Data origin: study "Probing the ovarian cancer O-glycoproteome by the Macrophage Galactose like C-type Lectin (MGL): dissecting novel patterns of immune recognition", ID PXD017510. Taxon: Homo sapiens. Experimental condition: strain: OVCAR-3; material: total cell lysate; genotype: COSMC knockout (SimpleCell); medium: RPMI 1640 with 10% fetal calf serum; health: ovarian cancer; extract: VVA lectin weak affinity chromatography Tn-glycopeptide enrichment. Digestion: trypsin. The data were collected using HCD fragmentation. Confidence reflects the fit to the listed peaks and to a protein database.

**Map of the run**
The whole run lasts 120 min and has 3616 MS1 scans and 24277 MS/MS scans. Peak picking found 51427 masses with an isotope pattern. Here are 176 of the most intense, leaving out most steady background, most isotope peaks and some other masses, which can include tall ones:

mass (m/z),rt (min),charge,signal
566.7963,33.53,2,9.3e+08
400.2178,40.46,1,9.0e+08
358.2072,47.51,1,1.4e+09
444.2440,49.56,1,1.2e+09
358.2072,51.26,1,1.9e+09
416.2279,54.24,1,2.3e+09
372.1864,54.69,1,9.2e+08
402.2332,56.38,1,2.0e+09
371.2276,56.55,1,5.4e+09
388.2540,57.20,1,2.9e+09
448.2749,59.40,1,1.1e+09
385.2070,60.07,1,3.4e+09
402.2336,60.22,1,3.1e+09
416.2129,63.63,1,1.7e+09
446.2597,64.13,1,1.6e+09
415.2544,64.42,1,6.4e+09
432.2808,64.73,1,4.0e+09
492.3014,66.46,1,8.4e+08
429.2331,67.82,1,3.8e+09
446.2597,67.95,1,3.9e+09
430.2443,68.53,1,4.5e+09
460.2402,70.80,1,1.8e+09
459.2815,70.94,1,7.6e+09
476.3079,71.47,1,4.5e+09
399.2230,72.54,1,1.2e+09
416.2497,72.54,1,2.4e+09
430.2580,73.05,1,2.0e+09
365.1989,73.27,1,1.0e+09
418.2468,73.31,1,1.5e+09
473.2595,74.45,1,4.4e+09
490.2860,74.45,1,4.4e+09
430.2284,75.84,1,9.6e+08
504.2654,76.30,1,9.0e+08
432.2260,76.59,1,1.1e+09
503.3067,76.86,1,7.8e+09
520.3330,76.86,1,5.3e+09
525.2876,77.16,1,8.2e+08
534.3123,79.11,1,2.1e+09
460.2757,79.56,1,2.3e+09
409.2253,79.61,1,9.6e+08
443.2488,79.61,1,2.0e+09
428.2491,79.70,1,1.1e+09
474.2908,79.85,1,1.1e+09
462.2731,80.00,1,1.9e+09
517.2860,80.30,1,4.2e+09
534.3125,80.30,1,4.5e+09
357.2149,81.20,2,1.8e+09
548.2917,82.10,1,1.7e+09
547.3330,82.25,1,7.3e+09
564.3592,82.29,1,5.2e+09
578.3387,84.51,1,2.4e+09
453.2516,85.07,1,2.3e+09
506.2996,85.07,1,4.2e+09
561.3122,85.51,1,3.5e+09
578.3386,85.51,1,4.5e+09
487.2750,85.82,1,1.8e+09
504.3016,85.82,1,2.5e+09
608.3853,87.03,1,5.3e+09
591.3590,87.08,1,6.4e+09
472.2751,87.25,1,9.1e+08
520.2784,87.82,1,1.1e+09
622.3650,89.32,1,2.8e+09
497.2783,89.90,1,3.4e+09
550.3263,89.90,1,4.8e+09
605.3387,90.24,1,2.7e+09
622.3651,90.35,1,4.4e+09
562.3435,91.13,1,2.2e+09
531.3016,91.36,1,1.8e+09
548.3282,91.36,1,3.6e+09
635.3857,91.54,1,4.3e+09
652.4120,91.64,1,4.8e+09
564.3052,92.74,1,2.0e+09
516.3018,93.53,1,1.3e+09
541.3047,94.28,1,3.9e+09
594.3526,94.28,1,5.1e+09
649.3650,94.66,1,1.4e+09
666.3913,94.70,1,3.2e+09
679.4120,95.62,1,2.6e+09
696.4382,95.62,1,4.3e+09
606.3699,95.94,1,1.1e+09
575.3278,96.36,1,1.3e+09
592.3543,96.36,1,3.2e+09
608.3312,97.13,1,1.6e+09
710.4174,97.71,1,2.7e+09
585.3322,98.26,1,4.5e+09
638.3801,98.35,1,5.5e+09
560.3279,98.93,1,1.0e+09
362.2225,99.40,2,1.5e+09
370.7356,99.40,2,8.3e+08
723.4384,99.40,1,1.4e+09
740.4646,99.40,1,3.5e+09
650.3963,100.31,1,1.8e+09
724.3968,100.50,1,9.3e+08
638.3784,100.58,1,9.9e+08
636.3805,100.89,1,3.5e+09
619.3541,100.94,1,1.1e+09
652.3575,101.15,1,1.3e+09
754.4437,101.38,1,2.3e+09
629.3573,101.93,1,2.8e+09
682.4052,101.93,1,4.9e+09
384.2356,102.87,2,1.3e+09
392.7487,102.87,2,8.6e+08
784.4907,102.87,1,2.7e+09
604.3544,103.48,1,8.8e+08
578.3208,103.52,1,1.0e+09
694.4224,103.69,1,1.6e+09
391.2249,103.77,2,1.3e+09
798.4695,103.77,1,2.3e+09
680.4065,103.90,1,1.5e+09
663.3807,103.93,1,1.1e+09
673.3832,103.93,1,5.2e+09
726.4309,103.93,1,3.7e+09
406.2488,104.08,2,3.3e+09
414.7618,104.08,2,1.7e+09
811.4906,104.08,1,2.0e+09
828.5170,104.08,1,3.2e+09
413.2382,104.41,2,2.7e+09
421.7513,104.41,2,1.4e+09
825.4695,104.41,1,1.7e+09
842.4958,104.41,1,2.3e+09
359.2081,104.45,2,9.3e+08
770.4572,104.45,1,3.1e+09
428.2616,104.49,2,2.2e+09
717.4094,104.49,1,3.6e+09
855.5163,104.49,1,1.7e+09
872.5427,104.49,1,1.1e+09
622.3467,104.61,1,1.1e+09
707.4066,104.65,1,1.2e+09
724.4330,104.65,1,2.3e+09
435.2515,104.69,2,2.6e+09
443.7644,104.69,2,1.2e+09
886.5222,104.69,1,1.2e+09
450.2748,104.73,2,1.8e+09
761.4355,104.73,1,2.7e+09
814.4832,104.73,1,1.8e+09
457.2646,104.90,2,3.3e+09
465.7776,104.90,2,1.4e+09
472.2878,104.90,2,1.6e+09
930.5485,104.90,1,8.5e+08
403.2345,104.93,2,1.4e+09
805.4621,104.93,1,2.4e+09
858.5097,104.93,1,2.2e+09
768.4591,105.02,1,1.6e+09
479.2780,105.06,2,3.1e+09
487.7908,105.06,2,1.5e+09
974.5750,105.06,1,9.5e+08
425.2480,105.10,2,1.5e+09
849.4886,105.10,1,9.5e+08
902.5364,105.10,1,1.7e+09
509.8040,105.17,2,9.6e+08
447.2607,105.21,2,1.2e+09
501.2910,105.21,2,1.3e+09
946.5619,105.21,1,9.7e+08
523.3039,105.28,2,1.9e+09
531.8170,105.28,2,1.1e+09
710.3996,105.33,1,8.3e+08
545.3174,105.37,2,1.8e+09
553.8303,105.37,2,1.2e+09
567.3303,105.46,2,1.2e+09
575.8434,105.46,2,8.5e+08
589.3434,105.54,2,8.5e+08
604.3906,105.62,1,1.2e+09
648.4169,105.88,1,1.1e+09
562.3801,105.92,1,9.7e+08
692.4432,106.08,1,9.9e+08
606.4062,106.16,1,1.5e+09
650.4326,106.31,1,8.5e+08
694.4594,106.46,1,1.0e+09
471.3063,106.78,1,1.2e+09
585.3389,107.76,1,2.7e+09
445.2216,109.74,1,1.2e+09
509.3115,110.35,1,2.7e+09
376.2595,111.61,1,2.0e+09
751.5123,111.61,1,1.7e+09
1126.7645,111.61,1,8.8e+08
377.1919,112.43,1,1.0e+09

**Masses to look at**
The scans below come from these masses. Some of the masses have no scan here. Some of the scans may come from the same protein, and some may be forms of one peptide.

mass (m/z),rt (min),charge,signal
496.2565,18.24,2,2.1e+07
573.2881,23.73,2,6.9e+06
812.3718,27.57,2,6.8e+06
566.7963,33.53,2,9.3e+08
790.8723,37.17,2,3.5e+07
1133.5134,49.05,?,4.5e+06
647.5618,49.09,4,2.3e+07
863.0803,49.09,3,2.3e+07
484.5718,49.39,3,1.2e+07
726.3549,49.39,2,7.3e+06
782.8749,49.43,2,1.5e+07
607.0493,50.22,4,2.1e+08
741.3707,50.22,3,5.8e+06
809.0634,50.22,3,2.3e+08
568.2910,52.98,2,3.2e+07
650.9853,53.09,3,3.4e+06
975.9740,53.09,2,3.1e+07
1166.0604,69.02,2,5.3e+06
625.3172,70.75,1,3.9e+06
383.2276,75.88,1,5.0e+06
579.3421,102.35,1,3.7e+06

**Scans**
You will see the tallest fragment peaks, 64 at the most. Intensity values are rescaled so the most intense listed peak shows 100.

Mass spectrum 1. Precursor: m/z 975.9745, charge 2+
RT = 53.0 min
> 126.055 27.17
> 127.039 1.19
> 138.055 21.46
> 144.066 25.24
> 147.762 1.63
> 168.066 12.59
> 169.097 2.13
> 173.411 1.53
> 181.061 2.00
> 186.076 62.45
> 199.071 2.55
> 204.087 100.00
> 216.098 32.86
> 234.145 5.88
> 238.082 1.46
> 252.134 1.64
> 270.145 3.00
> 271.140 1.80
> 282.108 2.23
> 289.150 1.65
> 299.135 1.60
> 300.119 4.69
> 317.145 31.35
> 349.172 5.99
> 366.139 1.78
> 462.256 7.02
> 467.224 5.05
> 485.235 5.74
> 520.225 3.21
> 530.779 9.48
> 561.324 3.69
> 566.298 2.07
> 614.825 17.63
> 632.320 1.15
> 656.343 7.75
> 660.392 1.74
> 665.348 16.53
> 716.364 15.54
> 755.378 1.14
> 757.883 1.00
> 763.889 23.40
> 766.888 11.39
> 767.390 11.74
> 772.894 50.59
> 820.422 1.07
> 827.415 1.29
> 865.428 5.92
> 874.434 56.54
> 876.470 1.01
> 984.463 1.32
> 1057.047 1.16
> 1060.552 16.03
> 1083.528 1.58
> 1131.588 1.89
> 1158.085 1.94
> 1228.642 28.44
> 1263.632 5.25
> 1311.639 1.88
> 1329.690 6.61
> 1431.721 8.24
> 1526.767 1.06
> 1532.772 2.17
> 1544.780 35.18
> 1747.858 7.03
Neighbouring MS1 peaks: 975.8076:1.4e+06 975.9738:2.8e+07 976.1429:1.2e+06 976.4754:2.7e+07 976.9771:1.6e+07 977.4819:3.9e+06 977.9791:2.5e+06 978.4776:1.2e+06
ID: S(+203.08)QT(+203.08)PAPSSEVVLDSK, probability 0.30
Protein: Golgi membrane protein 1 (GOLM1, Q8NBJ4), if the peptide is right
Peak assignments:
> 126.055 27.17 "unassigned"
> 127.039 1.19 "unassigned"
> 138.055 21.46 "unassigned"
> 144.066 25.24 "unassigned"
> 147.762 1.63 "unassigned"
> 168.066 12.59 "unassigned"
> 169.097 2.13 "unassigned"
> 173.411 1.53 "unassigned"
> 181.061 2.00 "unassigned"
> 186.076 62.45 "unassigned"
> 199.071 2.55 "unassigned"
> 204.087 100.00 "unassigned"
> 216.098 32.86 "unassigned"
> 234.145 5.88 "y2"
> 238.082 1.46 "unassigned"
> 252.134 1.64 "unassigned"
> 270.145 3.00 "unassigned"
> 271.140 1.80 "unassigned"
> 282.108 2.23 "unassigned"
> 289.150 1.65 "unassigned"
> 299.135 1.60 "unassigned"
> 300.119 4.69 "unassigned"
> 317.145 31.35 "unassigned"
> 349.172 5.99 "y3"
> 366.139 1.78 "unassigned"
> 462.256 7.02 "y4"
> 467.224 5.05 "unassigned"
> 485.235 5.74 "unassigned"
> 520.225 3.21 "unassigned"
> 530.779 9.48 "y10^2"
> 561.324 3.69 "y5"
> 566.298 2.07 "y11^2"
> 614.825 17.63 "y12^2"
> 632.320 1.15 "unassigned"
> 656.343 7.75 "unassigned"
> 660.392 1.74 "y6"
> 665.348 16.53 "unassigned"
> 716.364 15.54 "unassigned"
> 755.378 1.14 "unassigned"
> 757.883 1.00 "y13-H2O^2"
> 763.889 23.40 "unassigned"
> 766.888 11.39 "y13^2"
> 767.390 11.74 "y13^2 iso1"
> 772.894 50.59 "unassigned"
> 820.422 1.07 "unassigned"
> 827.415 1.29 "unassigned"
> 865.428 5.92 "unassigned"
> 874.434 56.54 "unassigned"
> 876.470 1.01 "y8"
> 984.463 1.32 "unassigned"
> 1057.047 1.16 "unassigned"
> 1060.552 16.03 "y10"
> 1083.528 1.58 "unassigned"
> 1131.588 1.89 "y11"
> 1158.085 1.94 "unassigned"
> 1228.642 28.44 "y12"
> 1263.632 5.25 "unassigned"
> 1311.639 1.88 "unassigned"
> 1329.690 6.61 "unassigned"
> 1431.721 8.24 "unassigned"
> 1526.767 1.06 "unassigned"
> 1532.772 2.17 "y13"
> 1544.780 35.18 "unassigned"
> 1747.858 7.03 "unassigned"

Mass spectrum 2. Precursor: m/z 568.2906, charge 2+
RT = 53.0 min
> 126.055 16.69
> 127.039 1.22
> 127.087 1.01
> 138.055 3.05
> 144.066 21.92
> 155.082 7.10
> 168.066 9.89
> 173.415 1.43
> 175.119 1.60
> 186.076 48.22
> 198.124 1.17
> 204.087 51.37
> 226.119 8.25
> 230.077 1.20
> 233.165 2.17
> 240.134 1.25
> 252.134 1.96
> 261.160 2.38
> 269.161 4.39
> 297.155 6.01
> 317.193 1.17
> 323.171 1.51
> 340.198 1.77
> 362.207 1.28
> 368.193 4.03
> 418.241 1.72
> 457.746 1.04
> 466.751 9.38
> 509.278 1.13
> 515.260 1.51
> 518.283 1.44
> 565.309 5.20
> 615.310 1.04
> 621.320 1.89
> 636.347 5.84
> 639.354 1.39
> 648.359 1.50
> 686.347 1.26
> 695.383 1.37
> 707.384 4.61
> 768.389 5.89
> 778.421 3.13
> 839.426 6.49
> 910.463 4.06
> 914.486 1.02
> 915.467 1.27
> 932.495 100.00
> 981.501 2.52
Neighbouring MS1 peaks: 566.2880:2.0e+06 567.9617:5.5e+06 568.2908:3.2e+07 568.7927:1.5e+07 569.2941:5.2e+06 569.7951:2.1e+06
ID: GPAAAFT(+203.08)AAR, probability 0.40
Protein: GPI alpha-1,4-mannosyltransferase I, stabilizing subunit (PIGX, Q8TBF5), if the peptide is right
Peak assignments:
> 126.055 16.69 "unassigned"
> 127.039 1.22 "unassigned"
> 127.087 1.01 "a2"
> 138.055 3.05 "unassigned"
> 144.066 21.92 "unassigned"
> 155.082 7.10 "b2"
> 168.066 9.89 "unassigned"
> 173.415 1.43 "unassigned"
> 175.119 1.60 "y1"
> 186.076 48.22 "unassigned"
> 198.124 1.17 "a3"
> 204.087 51.37 "unassigned"
> 226.119 8.25 "b3"
> 230.077 1.20 "unassigned"
> 233.165 2.17 "unassigned"
> 240.134 1.25 "unassigned"
> 252.134 1.96 "unassigned"
> 261.160 2.38 "unassigned"
> 269.161 4.39 "a4"
> 297.155 6.01 "b4"
> 317.193 1.17 "y3"
> 323.171 1.51 "unassigned"
> 340.198 1.77 "a5"
> 362.207 1.28 "unassigned"
> 368.193 4.03 "b5"
> 418.241 1.72 "unassigned"
> 457.746 1.04 "unassigned"
> 466.751 9.38 "unassigned"
> 509.278 1.13 "unassigned"
> 515.260 1.51 "b6"
> 518.283 1.44 "unassigned"
> 565.309 5.20 "unassigned"
> 615.310 1.04 "unassigned"
> 621.320 1.89 "y4"
> 636.347 5.84 "unassigned"
> 639.354 1.39 "unassigned"
> 648.359 1.50 "unassigned"
> 686.347 1.26 "unassigned"
> 695.383 1.37 "unassigned"
> 707.384 4.61 "unassigned"
> 768.389 5.89 "y5"
> 778.421 3.13 "unassigned"
> 839.426 6.49 "y6"
> 910.463 4.06 "y7"
> 914.486 1.02 "unassigned"
> 915.467 1.27 "unassigned"
> 932.495 100.00 "unassigned"
> 981.501 2.52 "y8"

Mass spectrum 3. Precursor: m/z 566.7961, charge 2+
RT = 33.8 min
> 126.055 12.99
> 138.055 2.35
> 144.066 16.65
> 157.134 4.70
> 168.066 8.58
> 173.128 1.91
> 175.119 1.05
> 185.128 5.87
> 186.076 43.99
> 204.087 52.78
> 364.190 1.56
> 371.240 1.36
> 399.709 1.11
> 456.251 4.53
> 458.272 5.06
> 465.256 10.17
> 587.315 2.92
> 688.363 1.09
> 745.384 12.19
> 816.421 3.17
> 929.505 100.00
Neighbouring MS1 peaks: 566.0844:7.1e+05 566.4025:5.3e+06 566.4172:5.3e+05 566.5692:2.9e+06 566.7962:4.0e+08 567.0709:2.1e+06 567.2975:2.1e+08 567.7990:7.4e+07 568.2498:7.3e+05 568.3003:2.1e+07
ID: unknown

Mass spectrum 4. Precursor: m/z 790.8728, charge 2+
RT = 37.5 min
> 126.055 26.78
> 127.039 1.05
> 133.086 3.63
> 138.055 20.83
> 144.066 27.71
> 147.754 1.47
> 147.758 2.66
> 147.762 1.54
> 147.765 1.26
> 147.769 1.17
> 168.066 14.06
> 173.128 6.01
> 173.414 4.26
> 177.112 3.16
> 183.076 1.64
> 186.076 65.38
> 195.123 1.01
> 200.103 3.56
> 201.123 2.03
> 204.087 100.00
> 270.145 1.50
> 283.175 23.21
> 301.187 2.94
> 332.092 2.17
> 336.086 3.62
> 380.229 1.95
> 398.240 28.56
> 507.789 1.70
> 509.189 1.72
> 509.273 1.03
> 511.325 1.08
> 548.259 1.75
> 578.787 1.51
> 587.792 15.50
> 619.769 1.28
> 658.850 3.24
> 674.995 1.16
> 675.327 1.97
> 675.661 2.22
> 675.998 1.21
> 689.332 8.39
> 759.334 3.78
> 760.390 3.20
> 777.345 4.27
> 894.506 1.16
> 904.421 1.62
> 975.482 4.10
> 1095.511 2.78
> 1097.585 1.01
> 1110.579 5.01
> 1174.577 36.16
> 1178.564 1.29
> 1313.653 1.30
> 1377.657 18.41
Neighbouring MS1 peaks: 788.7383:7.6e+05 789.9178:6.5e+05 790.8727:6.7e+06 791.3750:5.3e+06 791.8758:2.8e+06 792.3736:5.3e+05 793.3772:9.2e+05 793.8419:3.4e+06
ID: AQSM(+15.99)ETLPPGK and O-linked sugar of composition HexNAc2 (+406.159 Da), position not fixed by the fragments, probability 0.90
Protein: Polypeptide N-acetylgalactosaminyltransferase 2 (GALNT2, Q10471)
Peak assignments:
> 126.055 26.78 "unassigned"
> 127.039 1.05 "unassigned"
> 133.086 3.63 "unassigned"
> 138.055 20.83 "HexNAc fragment oxonium"
> 144.066 27.71 "HexNAc fragment oxonium"
> 147.754 1.47 "unassigned"
> 147.758 2.66 "unassigned"
> 147.762 1.54 "unassigned"
> 147.765 1.26 "unassigned"
> 147.769 1.17 "unassigned"
> 168.066 14.06 "HexNAc-2H2O oxonium"
> 173.128 6.01 "unassigned"
> 173.414 4.26 "unassigned"
> 177.112 3.16 "unassigned"
> 183.076 1.64 "b2-NH3"
> 186.076 65.38 "HexNAc-H2O oxonium"
> 195.123 1.01 "unassigned"
> 200.103 3.56 "b2"
> 201.123 2.03 "unassigned"
> 204.087 100.00 "HexNAc oxonium"
> 270.145 1.50 "unassigned"
> 283.175 23.21 "y3-H2O"
> 301.187 2.94 "y3"
> 332.092 2.17 "unassigned"
> 336.086 3.62 "unassigned"
> 380.229 1.95 "y4-H2O"
> 398.240 28.56 "y4"
> 507.789 1.70 "unassigned"
> 509.189 1.72 "unassigned"
> 509.273 1.03 "unassigned"
> 511.325 1.08 "y5"
> 548.259 1.75 "unassigned"
> 578.787 1.51 "unassigned"
> 587.792 15.50 "Y0^2"
> 619.769 1.28 "unassigned"
> 658.850 3.24 "unassigned"
> 674.995 1.16 "unassigned"
> 675.327 1.97 "unassigned"
> 675.661 2.22 "unassigned"
> 675.998 1.21 "unassigned"
> 689.332 8.39 "Y1^2"
> 759.334 3.78 "b7-H2O"
> 760.390 3.20 "unassigned"
> 777.345 4.27 "b7"
> 894.506 1.16 "unassigned"
> 904.421 1.62 "unassigned"
> 975.482 4.10 "y9"
> 1095.511 2.78 "unassigned"
> 1097.585 1.01 "unassigned"
> 1110.579 5.01 "unassigned"
> 1174.577 36.16 "Y0"
> 1178.564 1.29 "unassigned"
> 1313.653 1.30 "unassigned"
> 1377.657 18.41 "Y1"

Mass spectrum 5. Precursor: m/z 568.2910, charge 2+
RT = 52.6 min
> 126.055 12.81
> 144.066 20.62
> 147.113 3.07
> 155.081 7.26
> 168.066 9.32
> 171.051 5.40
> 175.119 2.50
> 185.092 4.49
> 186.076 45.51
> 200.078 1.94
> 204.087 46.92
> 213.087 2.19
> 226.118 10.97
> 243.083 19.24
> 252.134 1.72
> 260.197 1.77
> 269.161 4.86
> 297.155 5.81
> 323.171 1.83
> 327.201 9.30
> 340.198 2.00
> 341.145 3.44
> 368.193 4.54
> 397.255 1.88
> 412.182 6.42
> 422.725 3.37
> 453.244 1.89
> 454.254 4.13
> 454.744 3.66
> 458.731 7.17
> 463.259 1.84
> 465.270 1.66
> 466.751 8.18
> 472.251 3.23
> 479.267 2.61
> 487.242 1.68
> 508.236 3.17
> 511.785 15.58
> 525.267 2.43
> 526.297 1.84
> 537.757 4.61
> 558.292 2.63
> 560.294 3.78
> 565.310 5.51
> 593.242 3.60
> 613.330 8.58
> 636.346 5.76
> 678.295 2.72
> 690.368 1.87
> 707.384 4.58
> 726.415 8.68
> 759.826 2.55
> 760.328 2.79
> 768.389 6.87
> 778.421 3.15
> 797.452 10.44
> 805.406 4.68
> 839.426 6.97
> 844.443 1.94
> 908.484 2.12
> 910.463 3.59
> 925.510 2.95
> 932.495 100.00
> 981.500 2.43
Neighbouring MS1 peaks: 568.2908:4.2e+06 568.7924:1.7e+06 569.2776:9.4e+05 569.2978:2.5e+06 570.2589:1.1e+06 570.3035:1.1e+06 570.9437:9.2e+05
ID: GPAAAFT(+203.08)AAR, probability 0.35
Protein: GPI alpha-1,4-mannosyltransferase I, stabilizing subunit (PIGX, Q8TBF5), if the peptide is right
Peak assignments:
> 126.055 12.81 "unassigned"
> 144.066 20.62 "unassigned"
> 147.113 3.07 "unassigned"
> 155.081 7.26 "b2"
> 168.066 9.32 "unassigned"
> 171.051 5.40 "unassigned"
> 175.119 2.50 "y1"
> 185.092 4.49 "unassigned"
> 186.076 45.51 "unassigned"
> 200.078 1.94 "unassigned"
> 204.087 46.92 "unassigned"
> 213.087 2.19 "unassigned"
> 226.118 10.97 "b3"
> 243.083 19.24 "unassigned"
> 252.134 1.72 "unassigned"
> 260.197 1.77 "unassigned"
> 269.161 4.86 "a4"
> 297.155 5.81 "b4"
> 323.171 1.83 "unassigned"
> 327.201 9.30 "unassigned"
> 340.198 2.00 "a5"
> 341.145 3.44 "unassigned"
> 368.193 4.54 "b5"
> 397.255 1.88 "unassigned"
> 412.182 6.42 "unassigned"
> 422.725 3.37 "unassigned"
> 453.244 1.89 "unassigned"
> 454.254 4.13 "unassigned"
> 454.744 3.66 "unassigned"
> 458.731 7.17 "unassigned"
> 463.259 1.84 "unassigned"
> 465.270 1.66 "unassigned"
> 466.751 8.18 "unassigned"
> 472.251 3.23 "unassigned"
> 479.267 2.61 "unassigned"
> 487.242 1.68 "unassigned"
> 508.236 3.17 "unassigned"
> 511.785 15.58 "unassigned"
> 525.267 2.43 "unassigned"
> 526.297 1.84 "unassigned"
> 537.757 4.61 "unassigned"
> 558.292 2.63 "unassigned"
> 560.294 3.78 "unassigned"
> 565.310 5.51 "unassigned"
> 593.242 3.60 "unassigned"
> 613.330 8.58 "unassigned"
> 636.346 5.76 "unassigned"
> 678.295 2.72 "unassigned"
> 690.368 1.87 "unassigned"
> 707.384 4.58 "unassigned"
> 726.415 8.68 "unassigned"
> 759.826 2.55 "unassigned"
> 760.328 2.79 "unassigned"
> 768.389 6.87 "y5"
> 778.421 3.15 "unassigned"
> 797.452 10.44 "unassigned"
> 805.406 4.68 "unassigned"
> 839.426 6.97 "y6"
> 844.443 1.94 "unassigned"
> 908.484 2.12 "unassigned"
> 910.463 3.59 "y7"
> 925.510 2.95 "unassigned"
> 932.495 100.00 "unassigned"
> 981.500 2.43 "y8"

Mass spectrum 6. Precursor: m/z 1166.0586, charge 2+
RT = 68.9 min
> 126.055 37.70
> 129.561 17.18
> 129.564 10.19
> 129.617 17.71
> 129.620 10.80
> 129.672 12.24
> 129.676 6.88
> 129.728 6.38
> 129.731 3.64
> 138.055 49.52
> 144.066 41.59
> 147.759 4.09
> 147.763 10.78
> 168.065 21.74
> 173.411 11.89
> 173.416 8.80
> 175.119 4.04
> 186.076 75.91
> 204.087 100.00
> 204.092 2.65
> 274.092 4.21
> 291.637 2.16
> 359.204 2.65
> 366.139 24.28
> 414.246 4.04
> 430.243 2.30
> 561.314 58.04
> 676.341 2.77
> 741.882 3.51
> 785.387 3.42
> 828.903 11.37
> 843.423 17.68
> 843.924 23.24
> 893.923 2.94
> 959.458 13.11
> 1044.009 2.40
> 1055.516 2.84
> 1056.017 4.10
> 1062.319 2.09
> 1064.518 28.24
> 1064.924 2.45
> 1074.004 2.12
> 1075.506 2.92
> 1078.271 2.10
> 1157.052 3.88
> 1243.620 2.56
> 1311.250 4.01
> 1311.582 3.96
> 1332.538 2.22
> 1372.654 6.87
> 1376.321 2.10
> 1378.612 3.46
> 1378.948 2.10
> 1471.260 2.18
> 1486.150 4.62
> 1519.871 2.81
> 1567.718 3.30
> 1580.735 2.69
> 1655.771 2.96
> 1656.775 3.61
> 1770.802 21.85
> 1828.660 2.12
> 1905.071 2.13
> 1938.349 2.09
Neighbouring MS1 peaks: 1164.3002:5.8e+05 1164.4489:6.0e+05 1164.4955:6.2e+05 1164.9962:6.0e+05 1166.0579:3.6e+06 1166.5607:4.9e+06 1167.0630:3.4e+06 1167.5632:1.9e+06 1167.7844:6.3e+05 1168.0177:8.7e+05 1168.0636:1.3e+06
ID: LAGT(+203.08)ESPVREEPGEDFPAAR, probability 0.40
Protein: Transferrin receptor protein 1 (TFRC, P02786), if the peptide is right
Peak assignments:
> 126.055 37.70 "unassigned"
> 129.561 17.18 "unassigned"
> 129.564 10.19 "unassigned"
> 129.617 17.71 "unassigned"
> 129.620 10.80 "unassigned"
> 129.672 12.24 "unassigned"
> 129.676 6.88 "unassigned"
> 129.728 6.38 "unassigned"
> 129.731 3.64 "unassigned"
> 138.055 49.52 "unassigned"
> 144.066 41.59 "unassigned"
> 147.759 4.09 "unassigned"
> 147.763 10.78 "unassigned"
> 168.065 21.74 "unassigned"
> 173.411 11.89 "unassigned"
> 173.416 8.80 "unassigned"
> 175.119 4.04 "y1"
> 186.076 75.91 "unassigned"
> 204.087 100.00 "unassigned"
> 204.092 2.65 "unassigned"
> 274.092 4.21 "unassigned"
> 291.637 2.16 "unassigned"
> 359.204 2.65 "unassigned"
> 366.139 24.28 "unassigned"
> 414.246 4.04 "y4"
> 430.243 2.30 "unassigned"
> 561.314 58.04 "y5"
> 676.341 2.77 "y6"
> 741.882 3.51 "unassigned"
> 785.387 3.42 "y14^2"
> 828.903 11.37 "y15^2"
> 843.423 17.68 "unassigned"
> 843.924 23.24 "unassigned"
> 893.923 2.94 "unassigned"
> 959.458 13.11 "y9"
> 1044.009 2.40 "unassigned"
> 1055.516 2.84 "unassigned"
> 1056.017 4.10 "unassigned"
> 1062.319 2.09 "unassigned"
> 1064.518 28.24 "unassigned"
> 1064.924 2.45 "unassigned"
> 1074.004 2.12 "y18^2"
> 1075.506 2.92 "unassigned"
> 1078.271 2.10 "unassigned"
> 1157.052 3.88 "precursor-H2O^2"
> 1243.620 2.56 "b10"
> 1311.250 4.01 "unassigned"
> 1311.582 3.96 "unassigned"
> 1332.538 2.22 "unassigned"
> 1372.654 6.87 "b11"
> 1376.321 2.10 "unassigned"
> 1378.612 3.46 "unassigned"
> 1378.948 2.10 "unassigned"
> 1471.260 2.18 "unassigned"
> 1486.150 4.62 "unassigned"
> 1519.871 2.81 "unassigned"
> 1567.718 3.30 "unassigned"
> 1580.735 2.69 "unassigned"
> 1655.771 2.96 "b14"
> 1656.775 3.61 "b14 iso1"
> 1770.802 21.85 "b15"
> 1828.660 2.12 "unassigned"
> 1905.071 2.13 "unassigned"
> 1938.349 2.09 "unassigned"

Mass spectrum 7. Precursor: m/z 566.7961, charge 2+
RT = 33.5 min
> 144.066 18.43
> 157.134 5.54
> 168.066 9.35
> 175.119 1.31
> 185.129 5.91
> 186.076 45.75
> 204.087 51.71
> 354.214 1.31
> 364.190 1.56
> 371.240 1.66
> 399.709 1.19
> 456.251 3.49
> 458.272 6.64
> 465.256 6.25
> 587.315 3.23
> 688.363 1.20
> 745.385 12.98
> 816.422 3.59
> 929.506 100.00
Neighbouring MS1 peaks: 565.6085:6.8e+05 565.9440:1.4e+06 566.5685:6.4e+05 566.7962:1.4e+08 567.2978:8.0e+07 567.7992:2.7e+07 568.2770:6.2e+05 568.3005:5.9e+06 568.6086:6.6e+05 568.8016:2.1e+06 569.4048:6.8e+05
ID: unidentified

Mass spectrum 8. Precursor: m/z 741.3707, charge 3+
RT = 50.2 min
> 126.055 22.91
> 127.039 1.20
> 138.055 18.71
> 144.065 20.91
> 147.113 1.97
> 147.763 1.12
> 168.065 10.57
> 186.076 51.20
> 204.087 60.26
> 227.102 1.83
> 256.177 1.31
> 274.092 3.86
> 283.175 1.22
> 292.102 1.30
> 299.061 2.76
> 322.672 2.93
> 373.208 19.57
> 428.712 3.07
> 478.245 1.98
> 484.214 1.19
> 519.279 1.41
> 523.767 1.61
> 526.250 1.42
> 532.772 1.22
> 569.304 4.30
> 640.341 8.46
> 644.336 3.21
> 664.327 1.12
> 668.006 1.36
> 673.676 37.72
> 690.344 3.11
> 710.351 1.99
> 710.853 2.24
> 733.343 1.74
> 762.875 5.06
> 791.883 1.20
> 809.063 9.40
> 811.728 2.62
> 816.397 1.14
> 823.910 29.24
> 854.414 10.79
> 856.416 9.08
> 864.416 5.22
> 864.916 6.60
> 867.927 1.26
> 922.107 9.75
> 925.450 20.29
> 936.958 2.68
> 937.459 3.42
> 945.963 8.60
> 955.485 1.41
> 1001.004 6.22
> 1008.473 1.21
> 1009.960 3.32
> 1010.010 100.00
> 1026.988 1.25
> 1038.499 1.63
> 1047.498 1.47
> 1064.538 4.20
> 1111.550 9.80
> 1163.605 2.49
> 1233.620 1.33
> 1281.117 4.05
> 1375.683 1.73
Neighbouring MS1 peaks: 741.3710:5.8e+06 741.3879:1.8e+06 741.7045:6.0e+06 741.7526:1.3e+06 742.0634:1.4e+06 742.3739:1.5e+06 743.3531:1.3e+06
ID: no confident match

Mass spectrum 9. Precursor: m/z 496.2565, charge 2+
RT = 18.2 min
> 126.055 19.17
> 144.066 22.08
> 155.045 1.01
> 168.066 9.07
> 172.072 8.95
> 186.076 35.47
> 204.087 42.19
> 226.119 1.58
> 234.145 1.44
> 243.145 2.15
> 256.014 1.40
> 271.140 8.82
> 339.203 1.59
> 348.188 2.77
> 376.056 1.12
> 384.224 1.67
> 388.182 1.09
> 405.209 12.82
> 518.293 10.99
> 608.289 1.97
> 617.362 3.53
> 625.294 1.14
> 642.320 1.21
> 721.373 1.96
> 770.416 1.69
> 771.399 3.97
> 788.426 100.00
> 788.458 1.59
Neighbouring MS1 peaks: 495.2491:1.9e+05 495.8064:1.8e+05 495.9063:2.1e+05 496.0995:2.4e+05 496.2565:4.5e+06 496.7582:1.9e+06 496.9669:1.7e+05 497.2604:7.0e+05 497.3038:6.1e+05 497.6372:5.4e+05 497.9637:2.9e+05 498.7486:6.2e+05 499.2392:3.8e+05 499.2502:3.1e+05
ID: none found

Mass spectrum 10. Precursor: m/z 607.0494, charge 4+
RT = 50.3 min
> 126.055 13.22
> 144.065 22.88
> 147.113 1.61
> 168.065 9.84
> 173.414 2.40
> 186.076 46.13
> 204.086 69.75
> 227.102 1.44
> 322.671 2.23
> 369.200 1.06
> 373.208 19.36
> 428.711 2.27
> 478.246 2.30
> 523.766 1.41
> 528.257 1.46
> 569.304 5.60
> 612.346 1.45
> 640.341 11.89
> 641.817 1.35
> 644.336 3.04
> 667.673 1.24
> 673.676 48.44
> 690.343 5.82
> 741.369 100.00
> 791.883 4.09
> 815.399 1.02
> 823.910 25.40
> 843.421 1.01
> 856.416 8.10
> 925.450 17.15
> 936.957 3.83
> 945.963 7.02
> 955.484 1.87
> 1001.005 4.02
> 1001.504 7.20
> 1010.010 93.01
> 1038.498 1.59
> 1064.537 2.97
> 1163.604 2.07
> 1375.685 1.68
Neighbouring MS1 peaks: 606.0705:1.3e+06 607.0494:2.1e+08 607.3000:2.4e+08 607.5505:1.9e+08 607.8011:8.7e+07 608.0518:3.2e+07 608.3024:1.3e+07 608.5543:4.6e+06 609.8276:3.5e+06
ID: not identified

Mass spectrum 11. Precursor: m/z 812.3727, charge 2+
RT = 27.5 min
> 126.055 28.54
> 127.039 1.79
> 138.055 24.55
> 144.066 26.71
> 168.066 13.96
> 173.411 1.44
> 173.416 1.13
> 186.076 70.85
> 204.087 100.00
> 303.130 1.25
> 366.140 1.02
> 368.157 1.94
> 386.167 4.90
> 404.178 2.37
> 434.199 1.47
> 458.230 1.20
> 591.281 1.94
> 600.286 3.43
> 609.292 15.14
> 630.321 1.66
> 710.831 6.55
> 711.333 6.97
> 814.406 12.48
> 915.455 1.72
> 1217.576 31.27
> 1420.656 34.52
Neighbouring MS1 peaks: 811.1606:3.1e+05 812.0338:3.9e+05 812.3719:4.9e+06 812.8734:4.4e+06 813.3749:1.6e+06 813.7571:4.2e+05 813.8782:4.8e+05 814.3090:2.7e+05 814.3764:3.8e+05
ID: GS(+203.08)GT(+203.08)TPSPVSGDR, probability 0.35
Protein: Glutathione hydrolase 5 proenzyme (GGT5, P36269), if the peptide is right
Peak assignments:
> 126.055 28.54 "unassigned"
> 127.039 1.79 "unassigned"
> 138.055 24.55 "unassigned"
> 144.066 26.71 "unassigned"
> 168.066 13.96 "unassigned"
> 173.411 1.44 "unassigned"
> 173.416 1.13 "unassigned"
> 186.076 70.85 "unassigned"
> 204.087 100.00 "unassigned"
> 303.130 1.25 "unassigned"
> 366.140 1.02 "unassigned"
> 368.157 1.94 "unassigned"
> 386.167 4.90 "unassigned"
> 404.178 2.37 "unassigned"
> 434.199 1.47 "y4"
> 458.230 1.20 "y9^2"
> 591.281 1.94 "unassigned"
> 600.286 3.43 "unassigned"
> 609.292 15.14 "unassigned"
> 630.321 1.66 "y6"
> 710.831 6.55 "unassigned"
> 711.333 6.97 "unassigned"
> 814.406 12.48 "y8"
> 915.455 1.72 "y9"
> 1217.576 31.27 "unassigned"
> 1420.656 34.52 "unassigned"

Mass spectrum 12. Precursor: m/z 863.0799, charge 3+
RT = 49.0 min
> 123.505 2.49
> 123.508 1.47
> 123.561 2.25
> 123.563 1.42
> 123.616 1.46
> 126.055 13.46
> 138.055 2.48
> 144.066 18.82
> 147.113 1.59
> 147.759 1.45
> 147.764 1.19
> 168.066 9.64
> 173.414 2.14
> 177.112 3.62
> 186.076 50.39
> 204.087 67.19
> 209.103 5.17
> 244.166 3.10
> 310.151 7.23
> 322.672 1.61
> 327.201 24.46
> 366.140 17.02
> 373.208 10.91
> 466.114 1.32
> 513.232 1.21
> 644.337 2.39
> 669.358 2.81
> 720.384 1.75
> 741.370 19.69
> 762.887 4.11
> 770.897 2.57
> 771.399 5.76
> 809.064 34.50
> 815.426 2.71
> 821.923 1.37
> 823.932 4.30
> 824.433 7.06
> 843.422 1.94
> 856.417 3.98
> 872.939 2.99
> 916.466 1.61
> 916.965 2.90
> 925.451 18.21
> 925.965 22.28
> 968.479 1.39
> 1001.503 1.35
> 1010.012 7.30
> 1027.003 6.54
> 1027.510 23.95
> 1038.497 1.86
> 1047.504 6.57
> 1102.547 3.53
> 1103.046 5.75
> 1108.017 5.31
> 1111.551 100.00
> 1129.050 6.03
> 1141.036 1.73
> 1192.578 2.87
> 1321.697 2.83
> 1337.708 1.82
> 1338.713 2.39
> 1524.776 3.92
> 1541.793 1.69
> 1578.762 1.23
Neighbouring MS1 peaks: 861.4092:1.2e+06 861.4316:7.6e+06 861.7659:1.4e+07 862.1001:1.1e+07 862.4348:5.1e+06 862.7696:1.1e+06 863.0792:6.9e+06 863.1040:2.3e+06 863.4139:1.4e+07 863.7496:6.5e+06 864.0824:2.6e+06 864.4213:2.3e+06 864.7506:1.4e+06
ID: no peptide assigned

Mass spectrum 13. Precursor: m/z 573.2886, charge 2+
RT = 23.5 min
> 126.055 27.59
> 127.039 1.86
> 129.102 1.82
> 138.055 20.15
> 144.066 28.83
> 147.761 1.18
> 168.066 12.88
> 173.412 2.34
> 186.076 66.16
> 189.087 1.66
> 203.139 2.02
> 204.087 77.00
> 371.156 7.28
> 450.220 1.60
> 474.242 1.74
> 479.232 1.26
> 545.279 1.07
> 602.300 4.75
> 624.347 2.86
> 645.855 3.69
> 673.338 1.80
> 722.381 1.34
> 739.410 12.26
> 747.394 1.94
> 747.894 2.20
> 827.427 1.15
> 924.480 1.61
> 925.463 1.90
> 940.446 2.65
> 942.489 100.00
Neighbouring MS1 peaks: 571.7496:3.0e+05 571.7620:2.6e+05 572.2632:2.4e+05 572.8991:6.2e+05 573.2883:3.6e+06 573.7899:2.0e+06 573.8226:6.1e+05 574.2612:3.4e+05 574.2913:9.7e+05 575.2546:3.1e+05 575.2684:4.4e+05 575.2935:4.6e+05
ID: unknown

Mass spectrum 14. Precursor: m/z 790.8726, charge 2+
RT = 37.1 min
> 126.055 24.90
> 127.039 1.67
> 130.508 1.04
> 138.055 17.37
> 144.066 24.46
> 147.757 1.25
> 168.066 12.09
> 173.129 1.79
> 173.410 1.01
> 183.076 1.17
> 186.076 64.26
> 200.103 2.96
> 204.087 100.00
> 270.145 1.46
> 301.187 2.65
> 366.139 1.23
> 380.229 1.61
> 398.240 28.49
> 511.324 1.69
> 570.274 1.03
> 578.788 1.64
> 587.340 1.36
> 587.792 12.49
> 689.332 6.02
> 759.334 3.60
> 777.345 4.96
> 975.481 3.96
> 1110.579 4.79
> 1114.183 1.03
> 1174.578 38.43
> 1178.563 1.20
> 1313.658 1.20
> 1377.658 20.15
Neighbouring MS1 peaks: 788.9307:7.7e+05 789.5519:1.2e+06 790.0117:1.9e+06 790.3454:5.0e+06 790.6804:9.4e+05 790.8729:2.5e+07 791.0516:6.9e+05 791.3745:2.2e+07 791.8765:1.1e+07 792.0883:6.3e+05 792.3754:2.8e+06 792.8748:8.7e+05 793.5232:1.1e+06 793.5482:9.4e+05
ID: AQS(+203.08)M(+15.99)ET(+203.08)LPPGK, probability 0.40
Protein: Polypeptide N-acetylgalactosaminyltransferase 2 (GALNT2, Q10471), if the peptide is right
Peak assignments:
> 126.055 24.90 "unassigned"
> 127.039 1.67 "unassigned"
> 130.508 1.04 "unassigned"
> 138.055 17.37 "unassigned"
> 144.066 24.46 "unassigned"
> 147.757 1.25 "unassigned"
> 168.066 12.09 "unassigned"
> 173.129 1.79 "unassigned"
> 173.410 1.01 "unassigned"
> 183.076 1.17 "b2-NH3"
> 186.076 64.26 "unassigned"
> 200.103 2.96 "b2"
> 204.087 100.00 "unassigned"
> 270.145 1.46 "unassigned"
> 301.187 2.65 "y3"
> 366.139 1.23 "unassigned"
> 380.229 1.61 "y4-H2O"
> 398.240 28.49 "y4"
> 511.324 1.69 "y5"
> 570.274 1.03 "unassigned"
> 578.788 1.64 "unassigned"
> 587.340 1.36 "unassigned"
> 587.792 12.49 "unassigned"
> 689.332 6.02 "unassigned"
> 759.334 3.60 "unassigned"
> 777.345 4.96 "unassigned"
> 975.481 3.96 "unassigned"
> 1110.579 4.79 "unassigned"
> 1114.183 1.03 "unassigned"
> 1174.578 38.43 "unassigned"
> 1178.563 1.20 "unassigned"
> 1313.658 1.20 "unassigned"
> 1377.658 20.15 "unassigned"

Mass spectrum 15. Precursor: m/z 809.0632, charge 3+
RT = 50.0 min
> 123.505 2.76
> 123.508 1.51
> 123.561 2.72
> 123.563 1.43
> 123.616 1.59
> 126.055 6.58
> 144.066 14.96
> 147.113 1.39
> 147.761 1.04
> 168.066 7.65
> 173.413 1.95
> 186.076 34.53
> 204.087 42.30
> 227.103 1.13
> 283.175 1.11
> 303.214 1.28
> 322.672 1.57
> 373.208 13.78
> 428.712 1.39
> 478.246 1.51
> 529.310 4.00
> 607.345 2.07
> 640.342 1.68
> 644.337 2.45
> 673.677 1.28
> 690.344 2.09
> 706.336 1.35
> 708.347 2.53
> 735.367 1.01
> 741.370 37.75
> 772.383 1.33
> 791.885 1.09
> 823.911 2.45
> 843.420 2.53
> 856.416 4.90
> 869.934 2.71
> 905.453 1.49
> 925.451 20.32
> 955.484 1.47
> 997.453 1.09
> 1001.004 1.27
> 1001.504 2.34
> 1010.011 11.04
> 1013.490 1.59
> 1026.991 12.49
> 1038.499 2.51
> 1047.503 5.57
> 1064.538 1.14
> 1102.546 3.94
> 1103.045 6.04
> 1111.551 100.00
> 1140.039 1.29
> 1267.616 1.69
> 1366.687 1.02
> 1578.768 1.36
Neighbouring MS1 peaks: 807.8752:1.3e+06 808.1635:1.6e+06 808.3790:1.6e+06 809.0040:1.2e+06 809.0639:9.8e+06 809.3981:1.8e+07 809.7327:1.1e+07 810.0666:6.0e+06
ID: RVPS(+203.08)EAPPT(+203.08)EVPDRDPEK, probability 0.35
Protein: Dystroglycan 1 (DAG1, Q14118), if the peptide is right
Peak assignments:
> 123.505 2.76 "unassigned"
> 123.508 1.51 "unassigned"
> 123.561 2.72 "unassigned"
> 123.563 1.43 "unassigned"
> 123.616 1.59 "unassigned"
> 126.055 6.58 "unassigned"
> 144.066 14.96 "unassigned"
> 147.113 1.39 "y1"
> 147.761 1.04 "unassigned"
> 168.066 7.65 "unassigned"
> 173.413 1.95 "unassigned"
> 186.076 34.53 "unassigned"
> 204.087 42.30 "unassigned"
> 227.103 1.13 "unassigned"
> 283.175 1.11 "unassigned"
> 303.214 1.28 "unassigned"
> 322.672 1.57 "y5^2"
> 373.208 13.78 "y3"
> 428.712 1.39 "y7^2"
> 478.246 1.51 "y8^2"
> 529.310 4.00 "unassigned"
> 607.345 2.07 "unassigned"
> 640.342 1.68 "unassigned"
> 644.337 2.45 "y5"
> 673.677 1.28 "unassigned"
> 690.344 2.09 "unassigned"
> 706.336 1.35 "unassigned"
> 708.347 2.53 "unassigned"
> 735.367 1.01 "unassigned"
> 741.370 37.75 "unassigned"
> 772.383 1.33 "b5"
> 791.885 1.09 "y12^2"
> 823.911 2.45 "unassigned"
> 843.420 2.53 "b6"
> 856.416 4.90 "y7"
> 869.934 2.71 "unassigned"
> 905.453 1.49 "unassigned"
> 925.451 20.32 "unassigned"
> 955.484 1.47 "y8"
> 997.453 1.09 "unassigned"
> 1001.004 1.27 "unassigned"
> 1001.504 2.34 "unassigned"
> 1010.011 11.04 "unassigned"
> 1013.490 1.59 "unassigned"
> 1026.991 12.49 "b15^2"
> 1038.499 2.51 "unassigned"
> 1047.503 5.57 "unassigned"
> 1064.538 1.14 "unassigned"
> 1102.546 3.94 "unassigned"
> 1103.045 6.04 "unassigned"
> 1111.551 100.00 "unassigned"
> 1140.039 1.29 "b17^2"
> 1267.616 1.69 "unassigned"
> 1366.687 1.02 "unassigned"
> 1578.768 1.36 "unassigned"

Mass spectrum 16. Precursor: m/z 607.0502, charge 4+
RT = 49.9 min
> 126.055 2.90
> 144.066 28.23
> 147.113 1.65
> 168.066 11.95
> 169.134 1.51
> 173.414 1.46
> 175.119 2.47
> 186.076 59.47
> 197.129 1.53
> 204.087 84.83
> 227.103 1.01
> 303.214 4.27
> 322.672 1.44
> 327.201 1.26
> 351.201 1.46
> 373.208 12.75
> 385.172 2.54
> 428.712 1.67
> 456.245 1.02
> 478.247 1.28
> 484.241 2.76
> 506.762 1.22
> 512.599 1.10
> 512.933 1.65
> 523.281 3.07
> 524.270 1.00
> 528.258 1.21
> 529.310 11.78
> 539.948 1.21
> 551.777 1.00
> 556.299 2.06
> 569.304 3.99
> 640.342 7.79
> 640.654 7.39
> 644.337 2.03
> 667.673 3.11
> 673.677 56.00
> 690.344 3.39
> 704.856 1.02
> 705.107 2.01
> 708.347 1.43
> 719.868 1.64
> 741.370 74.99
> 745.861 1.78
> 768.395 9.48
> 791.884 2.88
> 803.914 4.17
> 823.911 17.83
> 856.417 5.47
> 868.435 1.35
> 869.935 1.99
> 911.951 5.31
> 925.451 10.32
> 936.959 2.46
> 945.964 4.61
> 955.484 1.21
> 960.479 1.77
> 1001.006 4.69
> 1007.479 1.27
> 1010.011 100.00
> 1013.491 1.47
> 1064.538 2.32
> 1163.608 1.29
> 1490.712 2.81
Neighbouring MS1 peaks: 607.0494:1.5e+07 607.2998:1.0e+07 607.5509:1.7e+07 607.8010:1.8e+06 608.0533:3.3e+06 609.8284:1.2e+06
ID: unidentified

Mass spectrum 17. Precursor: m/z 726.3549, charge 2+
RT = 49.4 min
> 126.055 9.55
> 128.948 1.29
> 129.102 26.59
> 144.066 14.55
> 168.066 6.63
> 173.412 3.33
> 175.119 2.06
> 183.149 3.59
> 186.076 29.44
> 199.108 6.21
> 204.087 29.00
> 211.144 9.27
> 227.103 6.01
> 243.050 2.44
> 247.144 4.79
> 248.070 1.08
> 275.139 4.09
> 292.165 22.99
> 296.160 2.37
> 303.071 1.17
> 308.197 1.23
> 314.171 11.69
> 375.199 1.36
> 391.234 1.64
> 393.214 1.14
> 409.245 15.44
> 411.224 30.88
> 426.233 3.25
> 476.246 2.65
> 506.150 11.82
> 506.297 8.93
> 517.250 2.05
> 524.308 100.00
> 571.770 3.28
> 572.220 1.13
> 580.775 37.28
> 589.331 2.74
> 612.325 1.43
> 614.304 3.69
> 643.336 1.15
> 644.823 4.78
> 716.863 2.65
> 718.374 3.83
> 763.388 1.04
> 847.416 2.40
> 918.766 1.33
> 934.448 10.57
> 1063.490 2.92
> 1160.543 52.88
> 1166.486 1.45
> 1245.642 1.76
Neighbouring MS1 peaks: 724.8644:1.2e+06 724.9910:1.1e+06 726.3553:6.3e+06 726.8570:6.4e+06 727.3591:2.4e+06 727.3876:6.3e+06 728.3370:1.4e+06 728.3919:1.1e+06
ID: YKPESEELTAER, probability 0.99
Protein: Protein disulfide-isomerase (P4HB, P07237)
Peak assignments:
> 126.055 9.55 "unassigned"
> 128.948 1.29 "unassigned"
> 129.102 26.59 "unassigned"
> 144.066 14.55 "unassigned"
> 168.066 6.63 "unassigned"
> 173.412 3.33 "unassigned"
> 175.119 2.06 "y1"
> 183.149 3.59 "unassigned"
> 186.076 29.44 "unassigned"
> 199.108 6.21 "unassigned"
> 204.087 29.00 "unassigned"
> 211.144 9.27 "unassigned"
> 227.103 6.01 "unassigned"
> 243.050 2.44 "unassigned"
> 247.144 4.79 "unassigned"
> 248.070 1.08 "unassigned"
> 275.139 4.09 "b2-NH3"
> 292.165 22.99 "b2"
> 296.160 2.37 "unassigned"
> 303.071 1.17 "unassigned"
> 308.197 1.23 "unassigned"
> 314.171 11.69 "unassigned"
> 375.199 1.36 "y3"
> 391.234 1.64 "unassigned"
> 393.214 1.14 "unassigned"
> 409.245 15.44 "unassigned"
> 411.224 30.88 "unassigned"
> 426.233 3.25 "unassigned"
> 476.246 2.65 "y4"
> 506.150 11.82 "unassigned"
> 506.297 8.93 "unassigned"
> 517.250 2.05 "unassigned"
> 524.308 100.00 "unassigned"
> 571.770 3.28 "y10-H2O^2"
> 572.220 1.13 "int(PESEE)"
> 580.775 37.28 "y10^2"
> 589.331 2.74 "y5"
> 612.325 1.43 "unassigned"
> 614.304 3.69 "unassigned"
> 643.336 1.15 "unassigned"
> 644.823 4.78 "y11^2"
> 716.863 2.65 "unassigned"
> 718.374 3.83 "y6"
> 763.388 1.04 "unassigned"
> 847.416 2.40 "y7"
> 918.766 1.33 "unassigned"
> 934.448 10.57 "y8"
> 1063.490 2.92 "y9"
> 1160.543 52.88 "y10"
> 1166.486 1.45 "unassigned"
> 1245.642 1.76 "unassigned"

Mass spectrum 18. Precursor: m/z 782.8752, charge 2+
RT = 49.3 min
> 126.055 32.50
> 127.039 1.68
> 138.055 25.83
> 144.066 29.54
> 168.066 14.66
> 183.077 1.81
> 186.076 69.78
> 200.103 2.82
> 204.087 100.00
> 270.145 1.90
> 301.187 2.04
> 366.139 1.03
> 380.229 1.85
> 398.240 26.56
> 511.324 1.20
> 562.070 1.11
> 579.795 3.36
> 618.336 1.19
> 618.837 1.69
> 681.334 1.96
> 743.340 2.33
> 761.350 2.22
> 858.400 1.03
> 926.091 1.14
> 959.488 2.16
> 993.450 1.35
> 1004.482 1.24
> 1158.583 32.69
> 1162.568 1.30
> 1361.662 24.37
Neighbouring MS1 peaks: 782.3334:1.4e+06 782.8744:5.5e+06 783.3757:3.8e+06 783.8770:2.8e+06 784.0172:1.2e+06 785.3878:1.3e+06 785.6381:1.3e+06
ID: AQS(+203.08)MET(+203.08)LPPGK, probability 0.35
Protein: Polypeptide N-acetylgalactosaminyltransferase 2 (GALNT2, Q10471), if the peptide is right
Peak assignments:
> 126.055 32.50 "unassigned"
> 127.039 1.68 "unassigned"
> 138.055 25.83 "unassigned"
> 144.066 29.54 "unassigned"
> 168.066 14.66 "unassigned"
> 183.077 1.81 "b2-NH3"
> 186.076 69.78 "unassigned"
> 200.103 2.82 "b2"
> 204.087 100.00 "unassigned"
> 270.145 1.90 "unassigned"
> 301.187 2.04 "y3"
> 366.139 1.03 "unassigned"
> 380.229 1.85 "y4-H2O"
> 398.240 26.56 "y4"
> 511.324 1.20 "y5"
> 562.070 1.11 "unassigned"
> 579.795 3.36 "unassigned"
> 618.336 1.19 "unassigned"
> 618.837 1.69 "unassigned"
> 681.334 1.96 "unassigned"
> 743.340 2.33 "unassigned"
> 761.350 2.22 "unassigned"
> 858.400 1.03 "unassigned"
> 926.091 1.14 "unassigned"
> 959.488 2.16 "unassigned"
> 993.450 1.35 "unassigned"
> 1004.482 1.24 "unassigned"
> 1158.583 32.69 "unassigned"
> 1162.568 1.30 "unassigned"
> 1361.662 24.37 "unassigned"

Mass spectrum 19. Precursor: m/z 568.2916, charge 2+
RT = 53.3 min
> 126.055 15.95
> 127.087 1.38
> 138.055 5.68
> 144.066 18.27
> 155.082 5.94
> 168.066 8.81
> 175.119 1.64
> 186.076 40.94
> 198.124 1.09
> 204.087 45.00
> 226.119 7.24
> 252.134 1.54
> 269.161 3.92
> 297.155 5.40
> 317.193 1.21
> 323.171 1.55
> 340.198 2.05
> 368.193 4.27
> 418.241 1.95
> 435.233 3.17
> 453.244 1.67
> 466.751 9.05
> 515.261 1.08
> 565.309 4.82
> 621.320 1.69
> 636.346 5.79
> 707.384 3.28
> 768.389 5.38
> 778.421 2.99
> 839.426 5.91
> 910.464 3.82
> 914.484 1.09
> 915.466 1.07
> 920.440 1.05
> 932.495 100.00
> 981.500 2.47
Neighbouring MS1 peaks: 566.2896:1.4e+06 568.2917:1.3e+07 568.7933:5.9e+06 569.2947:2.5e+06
ID: GPAAAFT(+203.08)AAR, probability 0.90
Protein: GPI alpha-1,4-mannosyltransferase I, stabilizing subunit (PIGX, Q8TBF5)
Peak assignments:
> 126.055 15.95 "unassigned"
> 127.087 1.38 "a2"
> 138.055 5.68 "HexNAc fragment oxonium"
> 144.066 18.27 "HexNAc fragment oxonium"
> 155.082 5.94 "b2"
> 168.066 8.81 "HexNAc-2H2O oxonium"
> 175.119 1.64 "y1"
> 186.076 40.94 "HexNAc-H2O oxonium"
> 198.124 1.09 "a3"
> 204.087 45.00 "HexNAc oxonium"
> 226.119 7.24 "b3"
> 252.134 1.54 "unassigned"
> 269.161 3.92 "a4"
> 297.155 5.40 "b4"
> 317.193 1.21 "y3"
> 323.171 1.55 "unassigned"
> 340.198 2.05 "a5"
> 368.193 4.27 "b5"
> 418.241 1.95 "y4"
> 435.233 3.17 "unassigned"
> 453.244 1.67 "unassigned"
> 466.751 9.05 "Y0^2"
> 515.261 1.08 "b6"
> 565.309 4.82 "y5"
> 621.320 1.69 "unassigned"
> 636.346 5.79 "y6"
> 707.384 3.28 "y7"
> 768.389 5.38 "unassigned"
> 778.421 2.99 "y8"
> 839.426 5.91 "unassigned"
> 910.464 3.82 "unassigned"
> 914.484 1.09 "unassigned"
> 915.466 1.07 "unassigned"
> 920.440 1.05 "unassigned"
> 932.495 100.00 "Y0"
> 981.500 2.47 "unassigned"

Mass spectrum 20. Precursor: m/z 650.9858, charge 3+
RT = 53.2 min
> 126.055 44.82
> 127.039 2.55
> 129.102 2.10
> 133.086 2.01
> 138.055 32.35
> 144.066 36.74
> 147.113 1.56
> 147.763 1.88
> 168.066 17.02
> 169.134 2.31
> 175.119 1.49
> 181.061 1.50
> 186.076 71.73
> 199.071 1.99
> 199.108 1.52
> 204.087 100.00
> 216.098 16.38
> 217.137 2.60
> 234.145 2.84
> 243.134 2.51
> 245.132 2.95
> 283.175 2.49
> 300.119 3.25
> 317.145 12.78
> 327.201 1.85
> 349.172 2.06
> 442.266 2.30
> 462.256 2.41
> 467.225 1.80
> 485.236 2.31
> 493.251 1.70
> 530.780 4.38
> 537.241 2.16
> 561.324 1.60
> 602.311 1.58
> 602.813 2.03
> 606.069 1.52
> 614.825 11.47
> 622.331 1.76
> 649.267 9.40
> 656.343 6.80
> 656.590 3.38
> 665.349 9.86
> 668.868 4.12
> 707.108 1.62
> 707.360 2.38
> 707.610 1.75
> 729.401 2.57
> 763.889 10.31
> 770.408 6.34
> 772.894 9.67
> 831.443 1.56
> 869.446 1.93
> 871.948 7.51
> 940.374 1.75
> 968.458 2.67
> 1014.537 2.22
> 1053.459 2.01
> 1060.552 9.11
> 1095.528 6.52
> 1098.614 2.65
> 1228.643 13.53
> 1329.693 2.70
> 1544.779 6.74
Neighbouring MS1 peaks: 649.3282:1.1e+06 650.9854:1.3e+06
ID: none found

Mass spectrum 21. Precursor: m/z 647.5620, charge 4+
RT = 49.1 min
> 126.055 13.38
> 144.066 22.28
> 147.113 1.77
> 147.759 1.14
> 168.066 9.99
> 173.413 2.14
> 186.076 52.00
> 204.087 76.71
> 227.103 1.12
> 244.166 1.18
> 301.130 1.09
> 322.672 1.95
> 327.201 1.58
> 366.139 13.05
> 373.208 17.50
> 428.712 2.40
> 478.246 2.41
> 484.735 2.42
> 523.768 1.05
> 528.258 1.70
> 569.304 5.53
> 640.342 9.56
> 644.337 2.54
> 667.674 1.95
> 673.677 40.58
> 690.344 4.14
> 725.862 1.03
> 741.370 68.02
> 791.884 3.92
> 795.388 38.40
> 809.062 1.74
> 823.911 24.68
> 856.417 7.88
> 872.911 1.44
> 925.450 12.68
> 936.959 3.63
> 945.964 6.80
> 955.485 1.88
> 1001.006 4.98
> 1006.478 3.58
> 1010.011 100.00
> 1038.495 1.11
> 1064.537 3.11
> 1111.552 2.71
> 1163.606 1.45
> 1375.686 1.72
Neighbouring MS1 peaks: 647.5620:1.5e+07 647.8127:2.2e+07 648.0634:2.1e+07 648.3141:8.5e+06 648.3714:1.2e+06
ID: RVPSEAPPTEVPDRDPEK plus O-linked sugar of composition HexNAc2Hex1 (+568.212 Da), site not determined, probability 0.90
Protein: Dystroglycan 1 (DAG1, Q14118)
Peak assignments:
> 126.055 13.38 "unassigned"
> 144.066 22.28 "HexNAc fragment oxonium"
> 147.113 1.77 "y1"
> 147.759 1.14 "unassigned"
> 168.066 9.99 "HexNAc-2H2O oxonium"
> 173.413 2.14 "unassigned"
> 186.076 52.00 "HexNAc-H2O oxonium"
> 204.087 76.71 "HexNAc oxonium"
> 227.103 1.12 "int(PE)"
> 244.166 1.18 "unassigned"
> 301.130 1.09 "unassigned"
> 322.672 1.95 "y5^2"
> 327.201 1.58 "unassigned"
> 366.139 13.05 "HexHexNAc oxonium"
> 373.208 17.50 "y3"
> 428.712 2.40 "y7^2"
> 478.246 2.41 "y8^2"
> 484.735 2.42 "unassigned"
> 523.768 1.05 "b10-H2O^2"
> 528.258 1.70 "unassigned"
> 569.304 5.53 "b5"
> 640.342 9.56 "b6"
> 644.337 2.54 "y5"
> 667.674 1.95 "unassigned"
> 673.677 40.58 "Y0^3"
> 690.344 4.14 "y12^2"
> 725.862 1.03 "y13^2"
> 741.370 68.02 "Y1^3"
> 791.884 3.92 "unassigned"
> 795.388 38.40 "unassigned"
> 809.062 1.74 "unassigned"
> 823.911 24.68 "b15^2"
> 856.417 7.88 "y7"
> 872.911 1.44 "unassigned"
> 925.450 12.68 "unassigned"
> 936.959 3.63 "b17^2"
> 945.964 6.80 "unassigned"
> 955.485 1.88 "y8"
> 1001.006 4.98 "unassigned"
> 1006.478 3.58 "unassigned"
> 1010.011 100.00 "Y0^2"
> 1038.495 1.11 "unassigned"
> 1064.537 3.11 "b10"
> 1111.552 2.71 "Y1^2"
> 1163.606 1.45 "b11"
> 1375.686 1.72 "b13"

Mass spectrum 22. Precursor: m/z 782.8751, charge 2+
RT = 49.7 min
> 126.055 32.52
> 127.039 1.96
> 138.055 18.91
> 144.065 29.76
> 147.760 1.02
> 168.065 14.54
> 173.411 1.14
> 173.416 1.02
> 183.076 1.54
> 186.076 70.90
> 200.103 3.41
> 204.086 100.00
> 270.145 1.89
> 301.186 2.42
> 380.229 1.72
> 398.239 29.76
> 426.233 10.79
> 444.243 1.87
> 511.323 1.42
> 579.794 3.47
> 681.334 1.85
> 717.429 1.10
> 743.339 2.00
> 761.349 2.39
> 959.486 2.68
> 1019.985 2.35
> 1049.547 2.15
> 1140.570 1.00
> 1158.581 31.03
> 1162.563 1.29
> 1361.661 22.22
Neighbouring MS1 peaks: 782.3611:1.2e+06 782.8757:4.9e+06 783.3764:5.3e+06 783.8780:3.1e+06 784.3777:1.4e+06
ID: AQSMETLPPGK + O-linked sugar of composition HexNAc2 (+406.159 Da) (site open), probability 0.90
Protein: Polypeptide N-acetylgalactosaminyltransferase 2 (GALNT2, Q10471)
Peak assignments:
> 126.055 32.52 "unassigned"
> 127.039 1.96 "unassigned"
> 138.055 18.91 "HexNAc fragment oxonium"
> 144.065 29.76 "HexNAc fragment oxonium"
> 147.760 1.02 "unassigned"
> 168.065 14.54 "HexNAc-2H2O oxonium"
> 173.411 1.14 "unassigned"
> 173.416 1.02 "unassigned"
> 183.076 1.54 "b2-NH3"
> 186.076 70.90 "HexNAc-H2O oxonium"
> 200.103 3.41 "b2"
> 204.086 100.00 "HexNAc oxonium"
> 270.145 1.89 "unassigned"
> 301.186 2.42 "y3"
> 380.229 1.72 "y4-H2O"
> 398.239 29.76 "y4"
> 426.233 10.79 "unassigned"
> 444.243 1.87 "unassigned"
> 511.323 1.42 "y5"
> 579.794 3.47 "Y0^2"
> 681.334 1.85 "Y1^2"
> 717.429 1.10 "unassigned"
> 743.339 2.00 "b7-H2O"
> 761.349 2.39 "b7"
> 959.486 2.68 "y9"
> 1019.985 2.35 "unassigned"
> 1049.547 2.15 "unassigned"
> 1140.570 1.00 "unassigned"
> 1158.581 31.03 "Y0"
> 1162.563 1.29 "unassigned"
> 1361.661 22.22 "Y1"

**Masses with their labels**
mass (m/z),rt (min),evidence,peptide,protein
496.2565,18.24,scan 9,unassigned,-
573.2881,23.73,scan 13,unassigned,-
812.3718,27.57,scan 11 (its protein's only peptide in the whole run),GS(+203.08)GT(+203.08)TPSPVSGDR (only a guess),"GGT5, if the peptide is right (rests on one peptide)"
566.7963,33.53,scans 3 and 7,unassigned,-
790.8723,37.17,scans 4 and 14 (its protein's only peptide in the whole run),AQSM(+15.99)ETLPPGK with O-linked sugar of composition HexNAc2 (+406.159 Da) (unlocalised),GALNT2 (rests on one peptide)
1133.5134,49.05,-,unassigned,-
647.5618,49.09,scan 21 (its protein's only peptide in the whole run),RVPSEAPPTEVPDRDPEK with O-linked sugar of composition HexNAc2Hex1 (+568.212 Da); the site is not settled,DAG1 (rests on one peptide)
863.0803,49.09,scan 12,unassigned,-
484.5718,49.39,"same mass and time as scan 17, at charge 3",YKPESEELTAER,P4HB
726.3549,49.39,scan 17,YKPESEELTAER,P4HB
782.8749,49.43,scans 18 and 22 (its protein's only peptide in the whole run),AQSMETLPPGK with O-linked sugar of composition HexNAc2 (+406.159 Da) (unlocalised),GALNT2 (rests on one peptide)
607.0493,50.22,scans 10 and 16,unassigned,-
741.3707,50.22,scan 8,unassigned,-
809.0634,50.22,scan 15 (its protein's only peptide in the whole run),RVPS(+203.08)EAPPT(+203.08)EVPDRDPEK (only a guess),"DAG1, if the peptide is right (rests on one peptide)"
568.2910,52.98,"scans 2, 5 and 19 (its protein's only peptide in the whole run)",GPAAAFT(+203.08)AAR,PIGX (rests on one peptide)
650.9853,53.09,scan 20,unassigned,-
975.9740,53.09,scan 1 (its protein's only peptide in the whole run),S(+203.08)QT(+203.08)PAPSSEVVLDSK (only a guess),"GOLM1, if the peptide is right (rests on one peptide)"
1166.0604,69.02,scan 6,LAGT(+203.08)ESPVREEPGEDFPAAR (only a guess),"TFRC, if the peptide is right"
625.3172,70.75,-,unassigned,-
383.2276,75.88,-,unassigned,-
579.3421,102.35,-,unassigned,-